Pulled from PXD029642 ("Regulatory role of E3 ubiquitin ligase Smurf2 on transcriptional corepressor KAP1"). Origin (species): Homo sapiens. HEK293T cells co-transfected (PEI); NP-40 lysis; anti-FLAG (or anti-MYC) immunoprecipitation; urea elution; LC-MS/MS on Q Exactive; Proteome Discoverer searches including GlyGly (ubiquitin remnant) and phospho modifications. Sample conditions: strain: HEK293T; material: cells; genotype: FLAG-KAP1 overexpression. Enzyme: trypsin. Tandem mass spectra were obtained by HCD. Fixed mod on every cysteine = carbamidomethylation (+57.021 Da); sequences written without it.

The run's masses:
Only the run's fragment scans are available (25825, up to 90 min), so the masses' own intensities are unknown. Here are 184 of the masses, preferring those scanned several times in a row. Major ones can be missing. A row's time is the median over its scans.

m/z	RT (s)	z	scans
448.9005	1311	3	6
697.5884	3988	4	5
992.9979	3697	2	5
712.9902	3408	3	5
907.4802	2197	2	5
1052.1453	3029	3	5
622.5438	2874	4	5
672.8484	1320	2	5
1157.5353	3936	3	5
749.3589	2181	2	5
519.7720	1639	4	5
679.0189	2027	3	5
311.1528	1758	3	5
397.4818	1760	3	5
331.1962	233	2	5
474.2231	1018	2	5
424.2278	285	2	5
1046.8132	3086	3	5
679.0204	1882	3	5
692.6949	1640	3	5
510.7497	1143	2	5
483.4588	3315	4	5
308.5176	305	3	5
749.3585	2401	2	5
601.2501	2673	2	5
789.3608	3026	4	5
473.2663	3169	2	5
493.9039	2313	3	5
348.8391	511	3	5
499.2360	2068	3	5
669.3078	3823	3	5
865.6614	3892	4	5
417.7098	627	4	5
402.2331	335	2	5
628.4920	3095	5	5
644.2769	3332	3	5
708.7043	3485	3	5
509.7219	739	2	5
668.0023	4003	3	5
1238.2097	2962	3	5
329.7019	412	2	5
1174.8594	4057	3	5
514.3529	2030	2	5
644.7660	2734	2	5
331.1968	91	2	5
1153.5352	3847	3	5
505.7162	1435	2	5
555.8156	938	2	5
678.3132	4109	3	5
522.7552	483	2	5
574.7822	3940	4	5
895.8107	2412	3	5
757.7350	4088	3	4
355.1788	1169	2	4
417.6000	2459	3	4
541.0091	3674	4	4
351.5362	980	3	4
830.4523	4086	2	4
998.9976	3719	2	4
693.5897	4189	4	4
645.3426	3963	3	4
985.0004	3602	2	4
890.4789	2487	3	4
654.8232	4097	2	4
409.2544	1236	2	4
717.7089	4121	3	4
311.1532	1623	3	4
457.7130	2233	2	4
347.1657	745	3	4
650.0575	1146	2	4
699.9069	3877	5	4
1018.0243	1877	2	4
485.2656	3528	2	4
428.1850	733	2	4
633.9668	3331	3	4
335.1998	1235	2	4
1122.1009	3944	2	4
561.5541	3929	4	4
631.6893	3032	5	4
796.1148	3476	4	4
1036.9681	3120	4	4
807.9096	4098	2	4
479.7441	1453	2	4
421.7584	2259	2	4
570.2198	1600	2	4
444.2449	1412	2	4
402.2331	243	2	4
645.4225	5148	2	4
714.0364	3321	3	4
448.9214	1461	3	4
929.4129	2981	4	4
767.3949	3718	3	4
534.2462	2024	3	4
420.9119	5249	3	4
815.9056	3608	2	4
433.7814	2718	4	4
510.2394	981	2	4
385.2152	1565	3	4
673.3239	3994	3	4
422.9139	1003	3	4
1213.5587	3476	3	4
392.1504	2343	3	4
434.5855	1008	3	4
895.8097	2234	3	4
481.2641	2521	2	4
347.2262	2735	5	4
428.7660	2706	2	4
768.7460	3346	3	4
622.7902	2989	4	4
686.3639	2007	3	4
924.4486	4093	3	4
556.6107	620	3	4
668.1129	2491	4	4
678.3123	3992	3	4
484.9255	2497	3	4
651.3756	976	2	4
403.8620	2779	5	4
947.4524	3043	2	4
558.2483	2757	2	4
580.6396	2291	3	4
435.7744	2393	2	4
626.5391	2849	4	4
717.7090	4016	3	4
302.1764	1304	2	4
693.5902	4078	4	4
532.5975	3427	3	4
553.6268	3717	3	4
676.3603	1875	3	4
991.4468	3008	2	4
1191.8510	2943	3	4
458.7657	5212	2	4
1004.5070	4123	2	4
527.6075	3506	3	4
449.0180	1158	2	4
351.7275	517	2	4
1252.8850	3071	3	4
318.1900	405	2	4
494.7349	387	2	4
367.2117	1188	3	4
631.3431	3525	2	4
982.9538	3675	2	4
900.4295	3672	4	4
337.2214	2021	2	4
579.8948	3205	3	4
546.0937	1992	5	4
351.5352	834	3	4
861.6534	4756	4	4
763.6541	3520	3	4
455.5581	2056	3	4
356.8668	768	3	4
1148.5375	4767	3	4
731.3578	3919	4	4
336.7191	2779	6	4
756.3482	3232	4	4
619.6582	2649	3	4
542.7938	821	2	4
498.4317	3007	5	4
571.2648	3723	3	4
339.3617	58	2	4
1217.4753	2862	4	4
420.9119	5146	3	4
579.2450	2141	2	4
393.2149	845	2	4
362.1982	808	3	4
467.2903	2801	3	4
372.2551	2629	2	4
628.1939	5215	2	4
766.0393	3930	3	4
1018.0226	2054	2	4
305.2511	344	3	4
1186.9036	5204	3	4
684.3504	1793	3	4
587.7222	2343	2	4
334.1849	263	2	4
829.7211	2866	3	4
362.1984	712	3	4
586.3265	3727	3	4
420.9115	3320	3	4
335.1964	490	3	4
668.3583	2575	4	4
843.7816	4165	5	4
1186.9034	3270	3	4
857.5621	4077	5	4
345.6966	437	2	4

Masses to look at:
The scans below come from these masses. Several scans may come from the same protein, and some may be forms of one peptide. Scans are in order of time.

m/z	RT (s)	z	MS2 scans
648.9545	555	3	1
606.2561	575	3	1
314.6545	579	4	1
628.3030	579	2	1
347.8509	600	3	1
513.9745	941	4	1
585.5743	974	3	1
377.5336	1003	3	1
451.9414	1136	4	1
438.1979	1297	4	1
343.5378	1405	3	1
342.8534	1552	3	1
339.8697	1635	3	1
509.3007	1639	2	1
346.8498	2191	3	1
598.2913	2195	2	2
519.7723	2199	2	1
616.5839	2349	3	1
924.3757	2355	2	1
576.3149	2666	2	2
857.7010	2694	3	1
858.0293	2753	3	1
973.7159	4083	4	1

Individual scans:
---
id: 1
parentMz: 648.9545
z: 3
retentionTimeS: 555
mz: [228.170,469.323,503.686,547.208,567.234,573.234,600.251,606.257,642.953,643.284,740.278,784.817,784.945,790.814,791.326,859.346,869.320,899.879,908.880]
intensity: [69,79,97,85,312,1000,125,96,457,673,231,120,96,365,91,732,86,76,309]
Candidates:
* KVHTEEKSHECSECGK, confident, 99%
Peak identities: 228.170 is b2, 503.686 is y8²⁺, 547.208 is y9²⁺, 573.234 is y14³⁺, 606.257 is y15³⁺, 642.953 is precursor-H2O³⁺, 643.284 is precursor-NH3³⁺, 740.278 is y6, 790.814 is y13²⁺, 859.346 is y14²⁺, 869.320 is y7, 899.879 is b15²⁺, 908.880 is y15²⁺

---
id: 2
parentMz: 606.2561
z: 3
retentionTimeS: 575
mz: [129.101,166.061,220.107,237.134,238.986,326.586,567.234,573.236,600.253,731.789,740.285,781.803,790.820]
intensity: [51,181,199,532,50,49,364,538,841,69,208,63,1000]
Against scan 1, the neutral mass is about 128.10 Da lighter. The peaks in common include that scan's y6, y13²⁺ and y14³⁺.
Candidates:
* VHTEEKSHECSECGK, tentative, 60%
* none of these, tentative, 40%
Peak identities: 129.101 is y1-H2O, 237.134 is b2, 573.236 is y14³⁺, 600.253 is precursor-H2O³⁺, 731.789 is y12-NH3²⁺, 740.285 is y6, 781.803 is y13-H2O²⁺, 790.820 is y13²⁺

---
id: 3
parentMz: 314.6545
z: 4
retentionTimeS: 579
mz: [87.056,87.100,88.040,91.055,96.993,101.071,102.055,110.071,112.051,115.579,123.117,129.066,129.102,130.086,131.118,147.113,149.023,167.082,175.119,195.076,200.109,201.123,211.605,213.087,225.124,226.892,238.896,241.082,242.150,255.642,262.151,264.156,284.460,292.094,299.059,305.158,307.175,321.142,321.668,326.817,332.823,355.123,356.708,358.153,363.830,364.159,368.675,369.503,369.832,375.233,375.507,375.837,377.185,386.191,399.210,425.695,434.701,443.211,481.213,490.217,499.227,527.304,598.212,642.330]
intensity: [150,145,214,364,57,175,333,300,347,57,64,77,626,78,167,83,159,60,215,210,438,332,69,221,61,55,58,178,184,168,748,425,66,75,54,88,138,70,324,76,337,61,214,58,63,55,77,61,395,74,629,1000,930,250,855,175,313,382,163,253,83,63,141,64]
Candidates:
* IQENEDKHSR, confident, 99%
Peak identities: 87.056 is immonium N, 88.040 is immonium D, 101.071 is immonium Q, 102.055 is immonium E, 110.071 is immonium H, 175.119 is y1, 200.109 is y3²⁺, 225.124 is b2-NH3, 242.150 is b2, 255.642 is y4-NH3²⁺, 262.151 is y2, 264.156 is y4²⁺, 321.668 is y5²⁺, 377.185 is y6-H2O²⁺, 386.191 is y6²⁺, 399.210 is y3, 434.701 is y7-NH3²⁺, 443.211 is y7²⁺, 527.304 is y4, 642.330 is y5

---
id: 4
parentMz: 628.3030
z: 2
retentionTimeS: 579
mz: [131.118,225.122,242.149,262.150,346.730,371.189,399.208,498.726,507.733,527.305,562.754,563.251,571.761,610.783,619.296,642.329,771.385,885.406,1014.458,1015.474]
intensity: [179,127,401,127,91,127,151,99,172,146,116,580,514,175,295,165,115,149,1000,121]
The same neutral mass as scan 3, at another charge and at about the same time. Recurring here: that scan's b2, y2, y3, y4 and y5.
Candidates:
* IQENEDKHSR, confident, 99%
Peak identities: 225.122 is b2-NH3, 242.149 is b2, 262.150 is y2, 371.189 is b3, 399.208 is y3, 498.726 is y8-H2O²⁺, 507.733 is y8²⁺, 527.305 is y4, 562.754 is y9-H2O²⁺, 563.251 is y9-NH3²⁺, 571.761 is y9²⁺, 619.296 is precursor-H2O²⁺, 642.329 is y5, 885.406 is y7, 1014.458 is y8

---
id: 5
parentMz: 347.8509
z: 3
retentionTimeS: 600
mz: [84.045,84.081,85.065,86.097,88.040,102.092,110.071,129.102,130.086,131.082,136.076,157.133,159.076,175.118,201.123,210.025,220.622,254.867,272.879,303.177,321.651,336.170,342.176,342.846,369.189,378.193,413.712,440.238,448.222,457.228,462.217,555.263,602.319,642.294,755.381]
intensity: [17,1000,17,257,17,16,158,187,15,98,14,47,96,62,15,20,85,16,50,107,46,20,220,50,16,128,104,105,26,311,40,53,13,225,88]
Candidates:
* KSALSDHQR, fairly confident, 90%
Peak identities: 84.045 is immonium Q-NH3, 84.081 is immonium K-NH3, 86.097 is immonium L/I, 88.040 is immonium D, 110.071 is immonium H, 131.082 is internal-SA-CO, 159.076 is internal-SA, 175.118 is y1, 201.123 is internal-LS, 220.622 is y3²⁺, 303.177 is y2, 321.651 is y5²⁺, 342.176 is precursor-NH3³⁺, 369.189 is y6-H2O²⁺, 378.193 is y6²⁺, 413.712 is y7²⁺, 440.238 is y3, 448.222 is y8-H2O²⁺, 457.228 is y8²⁺, 555.263 is y4, 602.319 is b6, 642.294 is y5, 755.381 is y6

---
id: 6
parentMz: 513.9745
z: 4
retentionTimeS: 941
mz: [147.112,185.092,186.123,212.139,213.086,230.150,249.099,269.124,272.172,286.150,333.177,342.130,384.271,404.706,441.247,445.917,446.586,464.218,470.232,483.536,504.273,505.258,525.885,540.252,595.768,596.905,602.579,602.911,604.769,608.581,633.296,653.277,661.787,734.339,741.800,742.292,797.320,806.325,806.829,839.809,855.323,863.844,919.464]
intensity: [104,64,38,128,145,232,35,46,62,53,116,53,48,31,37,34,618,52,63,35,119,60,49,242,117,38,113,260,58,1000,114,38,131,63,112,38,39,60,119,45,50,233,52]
Candidates:
* TKPDECNECGKTYHGEK, confident, 99%
Peak identities: 147.112 is y1, 185.092 is internal-PD-CO, 186.123 is internal-GK, 212.139 is b2-H2O, 213.086 is internal-PD, 230.150 is b2, 333.177 is y3, 342.130 is internal-PDE, 470.232 is y4, 540.252 is y9²⁺, 595.768 is y10-H2O²⁺, 604.769 is y10²⁺, 608.581 is y15³⁺, 633.296 is y5, 653.277 is y11-NH3²⁺, 661.787 is y11²⁺, 734.339 is y6, 741.800 is y12²⁺, 797.320 is y13-H2O²⁺, 806.325 is y13²⁺, 855.323 is y14-NH3²⁺, 863.844 is y14²⁺, 919.464 is y8

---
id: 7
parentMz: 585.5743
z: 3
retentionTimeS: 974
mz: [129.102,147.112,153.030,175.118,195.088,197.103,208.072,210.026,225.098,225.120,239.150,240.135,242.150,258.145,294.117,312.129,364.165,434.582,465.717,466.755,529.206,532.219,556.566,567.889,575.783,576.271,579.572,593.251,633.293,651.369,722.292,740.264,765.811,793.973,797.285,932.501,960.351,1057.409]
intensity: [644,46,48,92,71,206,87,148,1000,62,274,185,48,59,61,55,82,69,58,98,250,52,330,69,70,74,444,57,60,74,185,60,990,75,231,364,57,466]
Candidates:
* SHSEEKPYGCSECGK, confident, 99%
Peak identities: 129.102 is y1-H2O, 147.112 is y1, 197.103 is a2, 225.098 is b2, 240.135 is internal-EK-H2O, 258.145 is internal-EK, 294.117 is b3-H2O, 312.129 is b3, 364.165 is y3, 529.206 is y9²⁺, 556.566 is y14³⁺, 579.572 is precursor-H2O³⁺, 593.251 is y10²⁺, 722.292 is y12²⁺, 740.264 is y6, 765.811 is y13²⁺, 797.285 is y7, 960.351 is y8, 1057.409 is y9

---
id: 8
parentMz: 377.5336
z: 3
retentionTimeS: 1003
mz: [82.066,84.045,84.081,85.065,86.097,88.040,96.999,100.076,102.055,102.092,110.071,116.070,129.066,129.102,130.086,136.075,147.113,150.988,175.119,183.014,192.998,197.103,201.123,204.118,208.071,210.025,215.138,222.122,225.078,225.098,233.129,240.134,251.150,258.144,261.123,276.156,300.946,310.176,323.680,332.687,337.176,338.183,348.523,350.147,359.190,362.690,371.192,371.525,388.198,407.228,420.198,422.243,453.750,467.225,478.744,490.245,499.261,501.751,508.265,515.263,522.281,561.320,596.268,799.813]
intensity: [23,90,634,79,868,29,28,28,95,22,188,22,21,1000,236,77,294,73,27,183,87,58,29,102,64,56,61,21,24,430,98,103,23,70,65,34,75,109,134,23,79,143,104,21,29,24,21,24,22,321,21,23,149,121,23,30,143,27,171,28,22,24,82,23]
Candidates:
* SHLEEKPYK, confident, 99%
Peak identities: 84.045 is immonium E-H2O, 84.081 is immonium K-NH3, 86.097 is immonium L/I, 102.055 is immonium E, 110.071 is immonium H, 129.102 is y1-H2O, 130.086 is y1-NH3, 136.075 is immonium Y, 147.113 is y1, 197.103 is a2, 204.118 is y3²⁺, 225.098 is b2, 233.129 is internal-PY-CO, 240.134 is internal-EK-H2O, 251.150 is internal-HL, 258.144 is internal-EK, 261.123 is internal-PY, 310.176 is y2, 323.680 is y5-H2O²⁺, 332.687 is y5²⁺, 338.183 is b3, 348.523 is y8³⁺, 371.525 is precursor-H2O³⁺, 407.228 is y3, 453.750 is y7²⁺, 467.225 is b4, 522.281 is y8²⁺, 596.268 is b5

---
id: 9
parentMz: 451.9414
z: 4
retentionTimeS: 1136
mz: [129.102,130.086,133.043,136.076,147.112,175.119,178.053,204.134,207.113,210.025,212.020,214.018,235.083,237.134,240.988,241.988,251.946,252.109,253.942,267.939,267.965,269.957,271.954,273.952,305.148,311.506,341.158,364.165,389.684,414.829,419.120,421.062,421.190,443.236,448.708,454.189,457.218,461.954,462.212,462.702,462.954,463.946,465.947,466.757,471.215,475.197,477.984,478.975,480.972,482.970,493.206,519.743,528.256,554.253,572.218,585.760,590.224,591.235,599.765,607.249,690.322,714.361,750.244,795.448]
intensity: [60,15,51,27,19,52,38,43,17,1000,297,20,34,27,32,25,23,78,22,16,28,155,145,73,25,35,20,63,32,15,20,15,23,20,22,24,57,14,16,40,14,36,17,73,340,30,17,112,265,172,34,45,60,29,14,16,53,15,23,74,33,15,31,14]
Candidates:
* NHSGERPYPCNECGK, confident, 99%
Peak identities: 129.102 is y1-H2O, 130.086 is y1-NH3, 133.043 is immonium C(cam), 136.076 is immonium Y, 147.112 is y1, 204.134 is y2, 235.083 is b2-NH3, 252.109 is b2, 341.158 is b6²⁺, 364.165 is y3, 389.684 is b7²⁺, 462.212 is b8-H2O²⁺, 462.702 is b8-NH3²⁺, 471.215 is b8²⁺, 475.197 is y4-H2O, 493.206 is y4, 519.743 is b9²⁺, 590.224 is y5-NH3, 591.235 is b10-NH3²⁺, 599.765 is b10²⁺, 607.249 is y5, 750.244 is y6-NH3

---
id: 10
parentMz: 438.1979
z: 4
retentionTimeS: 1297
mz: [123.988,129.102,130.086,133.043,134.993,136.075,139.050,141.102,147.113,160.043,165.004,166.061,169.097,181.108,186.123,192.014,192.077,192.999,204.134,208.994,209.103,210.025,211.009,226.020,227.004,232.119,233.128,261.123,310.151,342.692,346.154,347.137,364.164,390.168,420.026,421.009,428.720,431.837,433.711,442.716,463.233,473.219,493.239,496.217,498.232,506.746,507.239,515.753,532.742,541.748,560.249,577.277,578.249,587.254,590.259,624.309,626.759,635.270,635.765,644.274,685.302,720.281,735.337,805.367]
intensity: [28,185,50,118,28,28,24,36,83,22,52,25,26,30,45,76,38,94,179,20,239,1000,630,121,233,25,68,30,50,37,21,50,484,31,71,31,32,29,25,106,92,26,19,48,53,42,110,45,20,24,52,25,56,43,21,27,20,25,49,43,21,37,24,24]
Candidates:
* AHTGEKPYECNVCGK, confident, 99%
Peak identities: 129.102 is y1-H2O, 130.086 is y1-NH3, 133.043 is immonium C(cam), 136.075 is immonium Y, 147.113 is y1, 181.108 is a2, 186.123 is y2-H2O, 204.134 is y2, 209.103 is b2, 232.119 is y4²⁺, 310.151 is b3, 346.154 is y3-H2O, 347.137 is y3-NH3, 364.164 is y3, 390.168 is internal-PYE, 433.711 is b8-H2O²⁺, 442.716 is b8²⁺, 463.233 is y4, 496.217 is b5, 498.232 is b9-H2O²⁺, 507.239 is b9²⁺, 560.249 is y14³⁺, 577.277 is y5, 578.249 is b10-H2O²⁺, 587.254 is b10²⁺, 624.309 is b6, 635.270 is b11-H2O²⁺, 635.765 is b11-NH3²⁺, 644.274 is b11²⁺, 685.302 is b12-NH3²⁺, 720.281 is y6-NH3

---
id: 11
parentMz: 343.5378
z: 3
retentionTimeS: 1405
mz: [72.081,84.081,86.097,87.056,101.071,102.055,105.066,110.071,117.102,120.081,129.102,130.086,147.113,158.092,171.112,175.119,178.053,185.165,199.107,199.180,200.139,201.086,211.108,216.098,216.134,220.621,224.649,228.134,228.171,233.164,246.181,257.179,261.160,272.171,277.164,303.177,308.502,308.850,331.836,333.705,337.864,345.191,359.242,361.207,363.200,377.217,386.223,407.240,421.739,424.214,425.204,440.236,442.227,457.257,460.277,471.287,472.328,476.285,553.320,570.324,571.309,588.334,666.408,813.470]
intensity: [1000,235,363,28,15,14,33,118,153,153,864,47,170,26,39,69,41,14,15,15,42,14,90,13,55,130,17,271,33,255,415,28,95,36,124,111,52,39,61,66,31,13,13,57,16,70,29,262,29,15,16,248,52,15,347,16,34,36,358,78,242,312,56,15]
Candidates:
* SKFIIHQR, confident, 99%
Peak identities: 84.081 is immonium K-NH3, 86.097 is immonium L/I, 101.071 is immonium Q, 110.071 is immonium H, 120.081 is immonium F, 158.092 is y1-NH3, 175.119 is y1, 199.107 is b2-NH3, 216.134 is b2, 220.621 is y3²⁺, 277.164 is y4²⁺, 303.177 is y2, 333.705 is y5²⁺, 337.864 is precursor-NH3³⁺, 345.191 is b3-H2O, 363.200 is b3, 407.240 is y6²⁺, 440.236 is y3, 471.287 is y7²⁺, 476.285 is b4, 553.320 is y4, 666.408 is y5, 813.470 is y6

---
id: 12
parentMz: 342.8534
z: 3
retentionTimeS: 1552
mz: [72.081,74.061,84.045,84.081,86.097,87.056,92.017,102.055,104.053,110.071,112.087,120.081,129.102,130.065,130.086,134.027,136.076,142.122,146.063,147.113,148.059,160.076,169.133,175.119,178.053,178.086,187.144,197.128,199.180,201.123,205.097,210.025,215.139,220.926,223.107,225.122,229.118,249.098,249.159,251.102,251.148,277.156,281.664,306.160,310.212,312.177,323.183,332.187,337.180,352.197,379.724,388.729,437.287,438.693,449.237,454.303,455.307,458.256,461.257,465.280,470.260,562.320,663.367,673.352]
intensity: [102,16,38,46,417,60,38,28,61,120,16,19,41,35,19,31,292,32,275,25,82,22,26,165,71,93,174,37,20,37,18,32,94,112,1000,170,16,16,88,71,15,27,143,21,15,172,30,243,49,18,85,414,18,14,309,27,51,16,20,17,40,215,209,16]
Candidates:
* SYLTIHHR, confident, 99%
Peak identities: 74.061 is immonium T, 86.097 is immonium L/I, 110.071 is immonium H, 112.087 is immonium R-NH3, 136.076 is immonium Y, 175.119 is y1, 187.144 is internal-LT-CO, 197.128 is internal-LT-H2O, 215.139 is internal-LT, 223.107 is a2, 225.122 is y3²⁺, 249.159 is internal-YL-CO, 251.102 is b2, 251.148 is internal-IH, 277.156 is internal-YL, 281.664 is y4²⁺, 312.177 is y2, 323.183 is y5-H2O²⁺, 332.187 is y5²⁺, 337.180 is precursor-NH3³⁺, 352.197 is internal-TIH, 379.724 is y6-H2O²⁺, 388.729 is y6²⁺, 449.237 is y3, 461.257 is y7-H2O²⁺, 465.280 is internal-LTIH, 470.260 is y7²⁺, 562.320 is y4, 663.367 is y5

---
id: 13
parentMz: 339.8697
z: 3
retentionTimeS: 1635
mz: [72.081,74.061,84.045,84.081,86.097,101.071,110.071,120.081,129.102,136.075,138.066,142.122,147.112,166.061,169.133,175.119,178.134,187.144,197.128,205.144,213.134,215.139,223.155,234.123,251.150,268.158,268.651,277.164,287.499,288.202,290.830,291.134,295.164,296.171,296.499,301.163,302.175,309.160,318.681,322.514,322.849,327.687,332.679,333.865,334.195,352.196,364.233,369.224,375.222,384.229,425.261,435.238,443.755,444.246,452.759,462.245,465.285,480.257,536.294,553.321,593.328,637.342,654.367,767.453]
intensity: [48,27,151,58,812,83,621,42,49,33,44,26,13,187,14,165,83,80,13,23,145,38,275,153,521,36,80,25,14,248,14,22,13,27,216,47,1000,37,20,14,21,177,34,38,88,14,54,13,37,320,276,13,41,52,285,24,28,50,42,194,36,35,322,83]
Candidates:
* LHLTQHLR, confident, 99%
Peak identities: 74.061 is immonium T, 84.045 is immonium Q-NH3, 86.097 is immonium L/I, 101.071 is immonium Q, 110.071 is immonium H, 175.119 is y1, 187.144 is internal-LT-CO, 197.128 is internal-LT-H2O, 213.134 is y3²⁺, 215.139 is internal-LT, 223.155 is a2, 251.150 is b2, 268.651 is y4-NH3²⁺, 277.164 is y4²⁺, 288.202 is y2, 302.175 is y7³⁺, 318.681 is y5-H2O²⁺, 327.687 is y5²⁺, 333.865 is precursor-H2O³⁺, 334.195 is precursor-NH3³⁺, 352.196 is internal-HLT, 364.233 is b3, 375.222 is y6-H2O²⁺, 384.229 is y6²⁺, 425.261 is y3, 443.755 is y7-H2O²⁺, 444.246 is y7-NH3²⁺, 452.759 is y7²⁺, 465.285 is b4, 480.257 is internal-HLTQ, 536.294 is y4-NH3, 553.321 is y4, 637.342 is y5-NH3, 654.367 is y5, 767.453 is y6

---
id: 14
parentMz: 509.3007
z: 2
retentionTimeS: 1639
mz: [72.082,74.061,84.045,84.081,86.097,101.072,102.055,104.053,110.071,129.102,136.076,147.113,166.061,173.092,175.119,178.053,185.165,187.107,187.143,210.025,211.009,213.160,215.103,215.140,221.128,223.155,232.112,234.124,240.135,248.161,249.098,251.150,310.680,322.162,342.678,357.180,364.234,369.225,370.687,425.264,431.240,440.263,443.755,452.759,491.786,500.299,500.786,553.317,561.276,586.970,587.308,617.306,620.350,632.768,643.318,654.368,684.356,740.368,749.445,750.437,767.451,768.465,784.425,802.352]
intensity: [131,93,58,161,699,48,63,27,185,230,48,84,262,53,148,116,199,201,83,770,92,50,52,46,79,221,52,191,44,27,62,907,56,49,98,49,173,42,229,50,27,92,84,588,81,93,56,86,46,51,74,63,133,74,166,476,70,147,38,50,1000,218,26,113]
Same neutral mass as scan 13, in a different charge state and at about the same time. Shared peaks include scan 13's b2, b3, y1, y3, y4, y5, y6 and y7²⁺.
Candidates:
* LHLTQHLR, confident, 99%
Peak identities: 74.061 is immonium T, 84.045 is immonium Q-NH3, 86.097 is immonium L/I, 101.072 is immonium Q, 110.071 is immonium H, 175.119 is y1, 187.143 is internal-LT-CO, 215.140 is internal-LT, 223.155 is a2, 251.150 is b2, 364.234 is b3, 425.264 is y3, 443.755 is y7-H2O²⁺, 452.759 is y7²⁺, 500.299 is precursor-H2O²⁺, 500.786 is precursor-NH3²⁺, 553.317 is y4, 654.368 is y5, 749.445 is y6-H2O, 767.451 is y6

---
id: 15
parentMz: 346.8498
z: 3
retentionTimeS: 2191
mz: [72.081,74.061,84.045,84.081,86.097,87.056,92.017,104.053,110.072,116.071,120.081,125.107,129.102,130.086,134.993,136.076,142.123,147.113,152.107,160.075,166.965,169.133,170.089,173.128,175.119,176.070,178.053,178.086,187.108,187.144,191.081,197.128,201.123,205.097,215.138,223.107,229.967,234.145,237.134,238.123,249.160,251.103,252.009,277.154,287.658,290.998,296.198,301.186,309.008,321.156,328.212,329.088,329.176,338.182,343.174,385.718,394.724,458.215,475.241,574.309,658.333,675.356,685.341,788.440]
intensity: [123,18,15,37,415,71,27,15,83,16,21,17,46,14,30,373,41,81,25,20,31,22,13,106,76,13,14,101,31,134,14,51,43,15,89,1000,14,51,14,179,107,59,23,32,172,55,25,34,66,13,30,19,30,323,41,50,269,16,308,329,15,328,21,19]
Candidates:
* SYLTVHYR, confident, 99%
Peak identities: 72.081 is immonium V, 74.061 is immonium T, 86.097 is immonium L/I, 110.072 is immonium H, 136.076 is immonium Y, 173.128 is internal-TV-CO, 175.119 is y1, 187.144 is internal-LT-CO, 197.128 is internal-LT-H2O, 201.123 is internal-TV, 215.138 is internal-LT, 223.107 is a2, 237.134 is internal-VH, 238.123 is y3²⁺, 249.160 is internal-YL-CO, 251.103 is b2, 277.154 is internal-YL, 287.658 is y4²⁺, 321.156 is y2-NH3, 329.176 is y5-H2O²⁺, 338.182 is y2, 385.718 is y6-H2O²⁺, 394.724 is y6²⁺, 458.215 is y3-NH3, 475.241 is y3, 574.309 is y4, 658.333 is y5-NH3, 675.356 is y5, 788.440 is y6

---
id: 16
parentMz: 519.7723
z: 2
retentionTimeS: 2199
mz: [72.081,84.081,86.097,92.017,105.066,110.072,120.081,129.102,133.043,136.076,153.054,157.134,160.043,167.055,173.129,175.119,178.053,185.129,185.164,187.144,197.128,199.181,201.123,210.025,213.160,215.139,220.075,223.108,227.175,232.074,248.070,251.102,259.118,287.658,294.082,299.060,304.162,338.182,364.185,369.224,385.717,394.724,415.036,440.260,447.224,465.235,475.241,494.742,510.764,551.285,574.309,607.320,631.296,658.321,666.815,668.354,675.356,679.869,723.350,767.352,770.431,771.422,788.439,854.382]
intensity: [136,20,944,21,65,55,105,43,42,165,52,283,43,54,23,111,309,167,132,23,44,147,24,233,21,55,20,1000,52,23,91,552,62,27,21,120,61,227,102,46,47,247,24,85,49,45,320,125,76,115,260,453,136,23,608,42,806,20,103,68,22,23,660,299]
The same neutral mass as scan 15, at another charge and at about the same time. Shared peaks include that scan's y1, y2, y3, y4, y4²⁺, y5, y6 and y6²⁺.
Candidates:
* SYLTVHYR, confident, 99%
Peak identities: 72.081 is immonium V, 86.097 is immonium L/I, 110.072 is immonium H, 136.076 is immonium Y, 173.129 is internal-TV-CO, 175.119 is y1, 187.144 is internal-LT-CO, 197.128 is internal-LT-H2O, 201.123 is internal-TV, 215.139 is internal-LT, 223.108 is a2, 251.102 is b2, 287.658 is y4²⁺, 338.182 is y2, 364.185 is b3, 385.717 is y6-H2O²⁺, 394.724 is y6²⁺, 447.224 is b4-H2O, 465.235 is b4, 475.241 is y3, 510.764 is precursor-H2O²⁺, 574.309 is y4, 675.356 is y5, 770.431 is y6-H2O, 788.439 is y6

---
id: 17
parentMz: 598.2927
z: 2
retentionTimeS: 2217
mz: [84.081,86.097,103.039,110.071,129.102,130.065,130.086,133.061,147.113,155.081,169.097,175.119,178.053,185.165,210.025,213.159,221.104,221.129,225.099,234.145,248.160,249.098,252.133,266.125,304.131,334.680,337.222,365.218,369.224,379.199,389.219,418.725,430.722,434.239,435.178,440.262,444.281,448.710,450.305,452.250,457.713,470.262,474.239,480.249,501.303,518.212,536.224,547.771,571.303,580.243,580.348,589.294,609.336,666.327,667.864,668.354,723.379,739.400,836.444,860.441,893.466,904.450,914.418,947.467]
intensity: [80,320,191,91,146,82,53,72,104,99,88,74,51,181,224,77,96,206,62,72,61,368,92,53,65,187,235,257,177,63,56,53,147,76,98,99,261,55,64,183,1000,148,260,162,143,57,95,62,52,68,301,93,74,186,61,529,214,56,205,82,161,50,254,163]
Candidates:
* TFSHNSSLFR, fairly confident, 90%
Peak identities: 86.097 is immonium L/I, 110.071 is immonium H, 175.119 is y1, 221.129 is a2, 430.722 is y7²⁺, 474.239 is y8²⁺, 547.771 is y9²⁺, 589.294 is precursor-H2O²⁺, 609.336 is y5, 723.379 is y6, 860.441 is y7, 947.467 is y8

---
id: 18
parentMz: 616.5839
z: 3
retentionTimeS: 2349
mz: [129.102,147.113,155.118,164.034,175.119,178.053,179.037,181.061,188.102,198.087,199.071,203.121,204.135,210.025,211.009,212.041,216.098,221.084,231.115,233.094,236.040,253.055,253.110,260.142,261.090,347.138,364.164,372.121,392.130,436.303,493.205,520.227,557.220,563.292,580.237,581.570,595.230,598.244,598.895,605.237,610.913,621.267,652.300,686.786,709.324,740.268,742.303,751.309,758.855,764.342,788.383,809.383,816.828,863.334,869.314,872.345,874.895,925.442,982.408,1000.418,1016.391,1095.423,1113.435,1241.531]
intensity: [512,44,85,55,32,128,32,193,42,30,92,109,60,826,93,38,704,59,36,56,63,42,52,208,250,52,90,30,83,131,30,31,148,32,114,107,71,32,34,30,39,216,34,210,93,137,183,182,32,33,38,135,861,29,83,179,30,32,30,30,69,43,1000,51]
Candidates:
* SQMEMKPFECSECGK, confident, 99%
Peak identities: 129.102 is y1-H2O, 147.113 is y1, 188.102 is a2, 198.087 is b2-H2O, 199.071 is b2-NH3, 204.135 is y2, 216.098 is b2, 233.094 is internal-ME-CO, 260.142 is internal-MK, 261.090 is internal-ME, 347.138 is b3, 364.164 is y3, 392.130 is internal-MEM, 493.205 is y4, 520.227 is internal-MEMK, 557.220 is y9²⁺, 580.237 is y5, 610.913 is precursor-NH3³⁺, 621.267 is y10²⁺, 686.786 is y11²⁺, 740.268 is y6, 742.303 is y12-H2O²⁺, 751.309 is y12²⁺, 816.828 is y13²⁺, 869.314 is y7, 872.345 is y14-NH3²⁺, 1016.391 is y8, 1095.423 is y9-H2O, 1113.435 is y9, 1241.531 is y10

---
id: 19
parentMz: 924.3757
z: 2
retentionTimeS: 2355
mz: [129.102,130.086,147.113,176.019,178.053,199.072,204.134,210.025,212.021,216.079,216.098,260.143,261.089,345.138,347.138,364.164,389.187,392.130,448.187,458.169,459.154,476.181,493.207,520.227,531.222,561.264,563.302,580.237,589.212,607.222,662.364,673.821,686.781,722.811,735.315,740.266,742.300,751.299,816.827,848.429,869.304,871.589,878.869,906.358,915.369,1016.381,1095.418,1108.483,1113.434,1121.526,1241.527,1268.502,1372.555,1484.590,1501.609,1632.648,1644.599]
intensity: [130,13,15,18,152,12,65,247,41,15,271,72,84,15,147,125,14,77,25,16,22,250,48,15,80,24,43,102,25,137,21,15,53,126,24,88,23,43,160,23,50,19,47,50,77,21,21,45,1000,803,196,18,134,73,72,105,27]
Same neutral mass as scan 18, in a different charge state and at about the same time. Shared peaks include that scan's y6, y7, y8, y9, y10, y11²⁺, y12²⁺ and y13²⁺.
Candidates:
* SQMEMKPFECSECGK, confident, 99%
Peak identities: 129.102 is y1-H2O, 130.086 is y1-NH3, 147.113 is y1, 199.072 is b2-NH3, 204.134 is y2, 216.098 is b2, 260.143 is internal-MK, 261.089 is internal-ME, 347.138 is b3, 364.164 is y3, 389.187 is internal-EMK, 392.130 is internal-MEM, 448.187 is a4, 458.169 is b4-H2O, 459.154 is b4-NH3, 476.181 is b4, 493.207 is y4, 520.227 is internal-MEMK, 580.237 is y5, 589.212 is b5-H2O, 607.222 is b5, 686.781 is y11²⁺, 735.315 is b6, 740.266 is y6, 742.300 is y12-H2O²⁺, 751.299 is y12²⁺, 816.827 is y13²⁺, 869.304 is y7, 915.369 is precursor-H2O²⁺, 1016.381 is y8, 1095.418 is y9-H2O, 1108.483 is b9, 1113.434 is y9, 1241.527 is y10, 1268.502 is b10, 1372.555 is y11, 1484.590 is b12, 1501.609 is y12, 1632.648 is y13, 1644.599 is b13

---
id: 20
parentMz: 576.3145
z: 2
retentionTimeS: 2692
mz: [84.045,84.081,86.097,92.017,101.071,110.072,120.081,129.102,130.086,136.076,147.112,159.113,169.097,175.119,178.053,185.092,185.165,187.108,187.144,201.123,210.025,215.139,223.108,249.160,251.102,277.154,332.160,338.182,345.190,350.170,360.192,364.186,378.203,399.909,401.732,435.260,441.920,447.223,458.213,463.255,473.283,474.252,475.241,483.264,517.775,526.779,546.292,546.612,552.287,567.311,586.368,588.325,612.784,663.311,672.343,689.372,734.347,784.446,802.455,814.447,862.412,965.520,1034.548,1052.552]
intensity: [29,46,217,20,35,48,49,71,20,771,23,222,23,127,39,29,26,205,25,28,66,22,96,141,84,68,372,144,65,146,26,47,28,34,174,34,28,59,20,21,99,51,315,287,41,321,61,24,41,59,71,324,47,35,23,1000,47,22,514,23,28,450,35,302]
Candidates:
* VSYLTIHYR, confident, 99%
Peak identities: 86.097 is immonium L/I, 110.072 is immonium H, 136.076 is immonium Y, 159.113 is a2, 169.097 is b2-H2O, 175.119 is y1, 187.108 is b2, 187.144 is internal-LT-CO, 215.139 is internal-LT, 223.108 is internal-SY-CO, 249.160 is internal-YL-CO, 251.102 is internal-SY, 277.154 is internal-YL, 332.160 is b3-H2O, 338.182 is y2, 345.190 is y5²⁺, 350.170 is b3, 360.192 is internal-YLT-H2O, 364.186 is internal-SYL, 378.203 is internal-YLT, 401.732 is y6²⁺, 435.260 is a4, 458.213 is y3-NH3, 463.255 is b4, 475.241 is y3, 483.264 is y7²⁺, 517.775 is y8-H2O²⁺, 526.779 is y8²⁺, 546.292 is b5-H2O, 567.311 is precursor-H2O²⁺, 588.325 is y4, 672.343 is y5-NH3, 689.372 is y5, 784.446 is y6-H2O, 802.455 is y6, 814.447 is b7, 965.520 is y7, 1034.548 is y8-H2O, 1052.552 is y8

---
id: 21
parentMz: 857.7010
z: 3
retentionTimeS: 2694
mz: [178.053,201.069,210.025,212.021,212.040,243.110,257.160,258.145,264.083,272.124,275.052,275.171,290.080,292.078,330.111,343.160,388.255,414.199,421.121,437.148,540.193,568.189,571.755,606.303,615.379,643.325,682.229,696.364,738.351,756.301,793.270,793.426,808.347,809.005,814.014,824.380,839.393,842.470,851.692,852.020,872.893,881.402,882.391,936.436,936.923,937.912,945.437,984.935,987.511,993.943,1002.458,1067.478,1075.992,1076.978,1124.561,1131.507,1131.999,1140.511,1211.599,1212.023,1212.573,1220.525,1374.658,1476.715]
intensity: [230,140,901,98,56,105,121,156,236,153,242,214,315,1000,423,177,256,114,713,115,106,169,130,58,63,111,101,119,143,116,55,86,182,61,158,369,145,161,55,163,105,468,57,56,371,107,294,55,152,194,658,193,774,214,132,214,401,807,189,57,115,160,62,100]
Candidates:
* MCEFNQNGDTYSHNEENILQK, confident, 99%
Peak identities: 243.110 is internal-NQ, 257.160 is y2-H2O, 258.145 is y2-NH3, 264.083 is a2, 275.171 is y2, 290.080 is internal-CE, 292.078 is b2, 388.255 is y3, 421.121 is b3, 437.148 is internal-CEF, 540.193 is a4, 568.189 is b4, 606.303 is y10²⁺, 615.379 is y5, 682.229 is b5, 738.351 is y12²⁺, 793.270 is b6-NH3, 824.380 is y14²⁺, 851.692 is precursor-H2O³⁺, 852.020 is precursor-NH3³⁺, 872.893 is y15-NH3²⁺, 881.402 is y15²⁺, 936.436 is y16-H2O²⁺, 936.923 is y16-NH3²⁺, 945.437 is y16²⁺, 987.511 is y8, 993.943 is y17-NH3²⁺, 1002.458 is y17²⁺, 1067.478 is y18-NH3²⁺, 1075.992 is y18²⁺, 1124.561 is y9, 1131.507 is y19-H2O²⁺, 1131.999 is y19-NH3²⁺, 1140.511 is y19²⁺, 1211.599 is y10, 1212.023 is y20-NH3²⁺, 1220.525 is y20²⁺, 1374.658 is y11

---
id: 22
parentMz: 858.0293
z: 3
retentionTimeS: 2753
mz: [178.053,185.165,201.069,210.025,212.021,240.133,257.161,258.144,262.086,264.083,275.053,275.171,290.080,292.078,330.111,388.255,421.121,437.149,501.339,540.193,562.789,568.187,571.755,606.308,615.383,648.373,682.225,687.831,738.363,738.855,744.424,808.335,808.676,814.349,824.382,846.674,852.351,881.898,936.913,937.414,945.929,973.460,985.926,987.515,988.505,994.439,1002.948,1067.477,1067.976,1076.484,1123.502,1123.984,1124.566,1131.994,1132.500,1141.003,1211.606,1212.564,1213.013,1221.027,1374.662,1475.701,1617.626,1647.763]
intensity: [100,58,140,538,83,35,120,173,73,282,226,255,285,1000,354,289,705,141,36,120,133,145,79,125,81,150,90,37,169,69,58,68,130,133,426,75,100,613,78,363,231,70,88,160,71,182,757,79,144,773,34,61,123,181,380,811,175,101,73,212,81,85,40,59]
Compared with scan 21, this peptide measures about 0.98 Da heavier. Shared peaks include that scan's y5, y8, y9, y10, y10²⁺, y11, y12²⁺ and y14²⁺. Moved by the same mass, divided by the ion's charge: scan 21's y15²⁺ to 881.898, y16²⁺ to 945.929, y17²⁺ to 1002.948, y18²⁺ to 1076.484, y19²⁺ to 1141.003.
Candidates:
* MCEFNQN[+0.9840]GDTYSHNEENILQK, confident, 99%
Peak identities: 257.161 is y2-H2O, 258.144 is y2-NH3, 262.086 is internal-CE-CO, 264.083 is a2, 275.171 is y2, 290.080 is internal-CE, 292.078 is b2, 388.255 is y3, 421.121 is b3, 437.149 is internal-CEF, 501.339 is y4, 540.193 is a4, 562.789 is y9²⁺, 568.187 is b4, 606.308 is y10²⁺, 615.383 is y5, 682.225 is b5, 687.831 is y11²⁺, 738.363 is y12²⁺, 744.424 is y6, 814.349 is y20³⁺, 824.382 is y14²⁺, 852.351 is precursor-NH3³⁺, 881.898 is y15²⁺, 936.913 is y16-H2O²⁺, 937.414 is y16-NH3²⁺, 945.929 is y16²⁺, 987.515 is y8, 994.439 is y17-NH3²⁺, 1002.948 is y17²⁺, 1067.477 is y18-H2O²⁺, 1067.976 is y18-NH3²⁺, 1076.484 is y18²⁺, 1124.566 is y9, 1131.994 is y19-H2O²⁺, 1132.500 is y19-NH3²⁺, 1141.003 is y19²⁺, 1211.606 is y10, 1221.027 is y20²⁺, 1374.662 is y11, 1475.701 is y12, 1647.763 is y14

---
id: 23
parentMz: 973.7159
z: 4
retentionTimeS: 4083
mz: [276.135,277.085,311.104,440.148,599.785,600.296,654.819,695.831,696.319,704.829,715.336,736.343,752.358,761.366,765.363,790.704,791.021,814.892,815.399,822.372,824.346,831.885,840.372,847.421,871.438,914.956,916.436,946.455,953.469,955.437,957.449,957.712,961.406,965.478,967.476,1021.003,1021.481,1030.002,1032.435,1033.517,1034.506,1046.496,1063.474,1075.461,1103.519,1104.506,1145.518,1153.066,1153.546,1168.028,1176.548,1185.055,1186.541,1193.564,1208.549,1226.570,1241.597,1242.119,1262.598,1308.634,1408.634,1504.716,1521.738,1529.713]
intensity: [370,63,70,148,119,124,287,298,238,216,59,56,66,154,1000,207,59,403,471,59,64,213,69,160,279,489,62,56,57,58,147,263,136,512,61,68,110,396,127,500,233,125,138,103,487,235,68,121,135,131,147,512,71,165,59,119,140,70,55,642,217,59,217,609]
Candidates:
* TLTEEKENTFSQIYM[+15.9949]ETSLVPSSIIAHNCVSCGK at M+2, fairly confident, 90%
Peak identities: 277.085 is internal-M[+15.9949]E, 311.104 is internal-YM[+15.9949], 440.148 is internal-YM[+15.9949]E, 695.831 is b12-H2O²⁺, 696.319 is b12-NH3²⁺, 704.829 is b12²⁺, 752.358 is b13-H2O²⁺, 761.366 is b13²⁺, 765.363 is y14²⁺, 814.892 is y15²⁺, 815.399 is y15²⁺ isotope, 824.346 is y7, 871.438 is y16²⁺, 914.956 is y17²⁺, 916.436 is b15²⁺, 961.406 is y8, 965.478 is y18²⁺, 1021.003 is y19-H2O²⁺, 1021.481 is y19-NH3²⁺, 1030.002 is y19²⁺, 1032.435 is y9, 1046.496 is b9, 1063.474 is y28³⁺, 1103.519 is y20²⁺, 1145.518 is y10, 1176.548 is b10-NH3, 1185.055 is y21²⁺, 1193.564 is b10, 1241.597 is y22²⁺, 1262.598 is b11-H2O, 1408.634 is b12, 1504.716 is b13-NH3, 1521.738 is b13, 1529.713 is y14

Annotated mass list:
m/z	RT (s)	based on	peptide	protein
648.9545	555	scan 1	KVHTEEKSHECSECGK	RBAK
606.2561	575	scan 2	VHTEEKSHECSECGK (uncertain)	RBAK, if the peptide is right
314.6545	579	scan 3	IQENEDKHSR	RBAK
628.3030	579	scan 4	IQENEDKHSR	RBAK
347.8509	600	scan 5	KSALSDHQR	RBAK
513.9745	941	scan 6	TKPDECNECGKTYHGEK	RBAK
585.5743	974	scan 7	SHSEEKPYGCSECGK	RBAK
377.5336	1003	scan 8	SHLEEKPYK	RBAK
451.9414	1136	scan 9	NHSGERPYPCNECGK	RBAK
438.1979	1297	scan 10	AHTGEKPYECNVCGK	RBAK
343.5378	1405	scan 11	SKFIIHQR	RBAK (or a close relative)
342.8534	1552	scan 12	SYLTIHHR	RBAK (or a close relative)
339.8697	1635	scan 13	LHLTQHLR	RBAK (or a close relative)
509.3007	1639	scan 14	LHLTQHLR	RBAK (or a close relative)
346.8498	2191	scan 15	SYLTVHYR	RBAK (or a close relative)
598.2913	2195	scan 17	TFSHNSSLFR	RBAK
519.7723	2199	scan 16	SYLTVHYR	RBAK (or a close relative)
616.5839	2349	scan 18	SQMEMKPFECSECGK	RBAK
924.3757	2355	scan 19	SQMEMKPFECSECGK	RBAK
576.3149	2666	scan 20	VSYLTIHYR	RBAK
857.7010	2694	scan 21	MCEFNQNGDTYSHNEENILQK	RBAK
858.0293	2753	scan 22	MCEFNQN[+0.9840]GDTYSHNEENILQK	RBAK
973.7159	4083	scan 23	TLTEEKENTFSQIYM[+15.9949]ETSLVPSSIIAHNCVSCGK at M+2	RBAK

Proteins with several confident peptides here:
- Scans 1, 3, 4, 5, 6, 7, 8, 9, 10, 11, 12, 13, 14, 15, 16, 17, 18, 19, 20, 21, 22 and 23: 17 peptides of RB-associated KRAB zinc finger protein (RBAK, Q9NYW8). These scans cover residues 91-100, 109-142, 160-197, 254-268, 274-296, 310-318, 330-337, 366-380, 385-393, 441-449, 477-492, 560-584, 608-615 and 664-671 of its 714 residues. 4 of the peptides could also come from a close relative. Scan 2 may belong here too.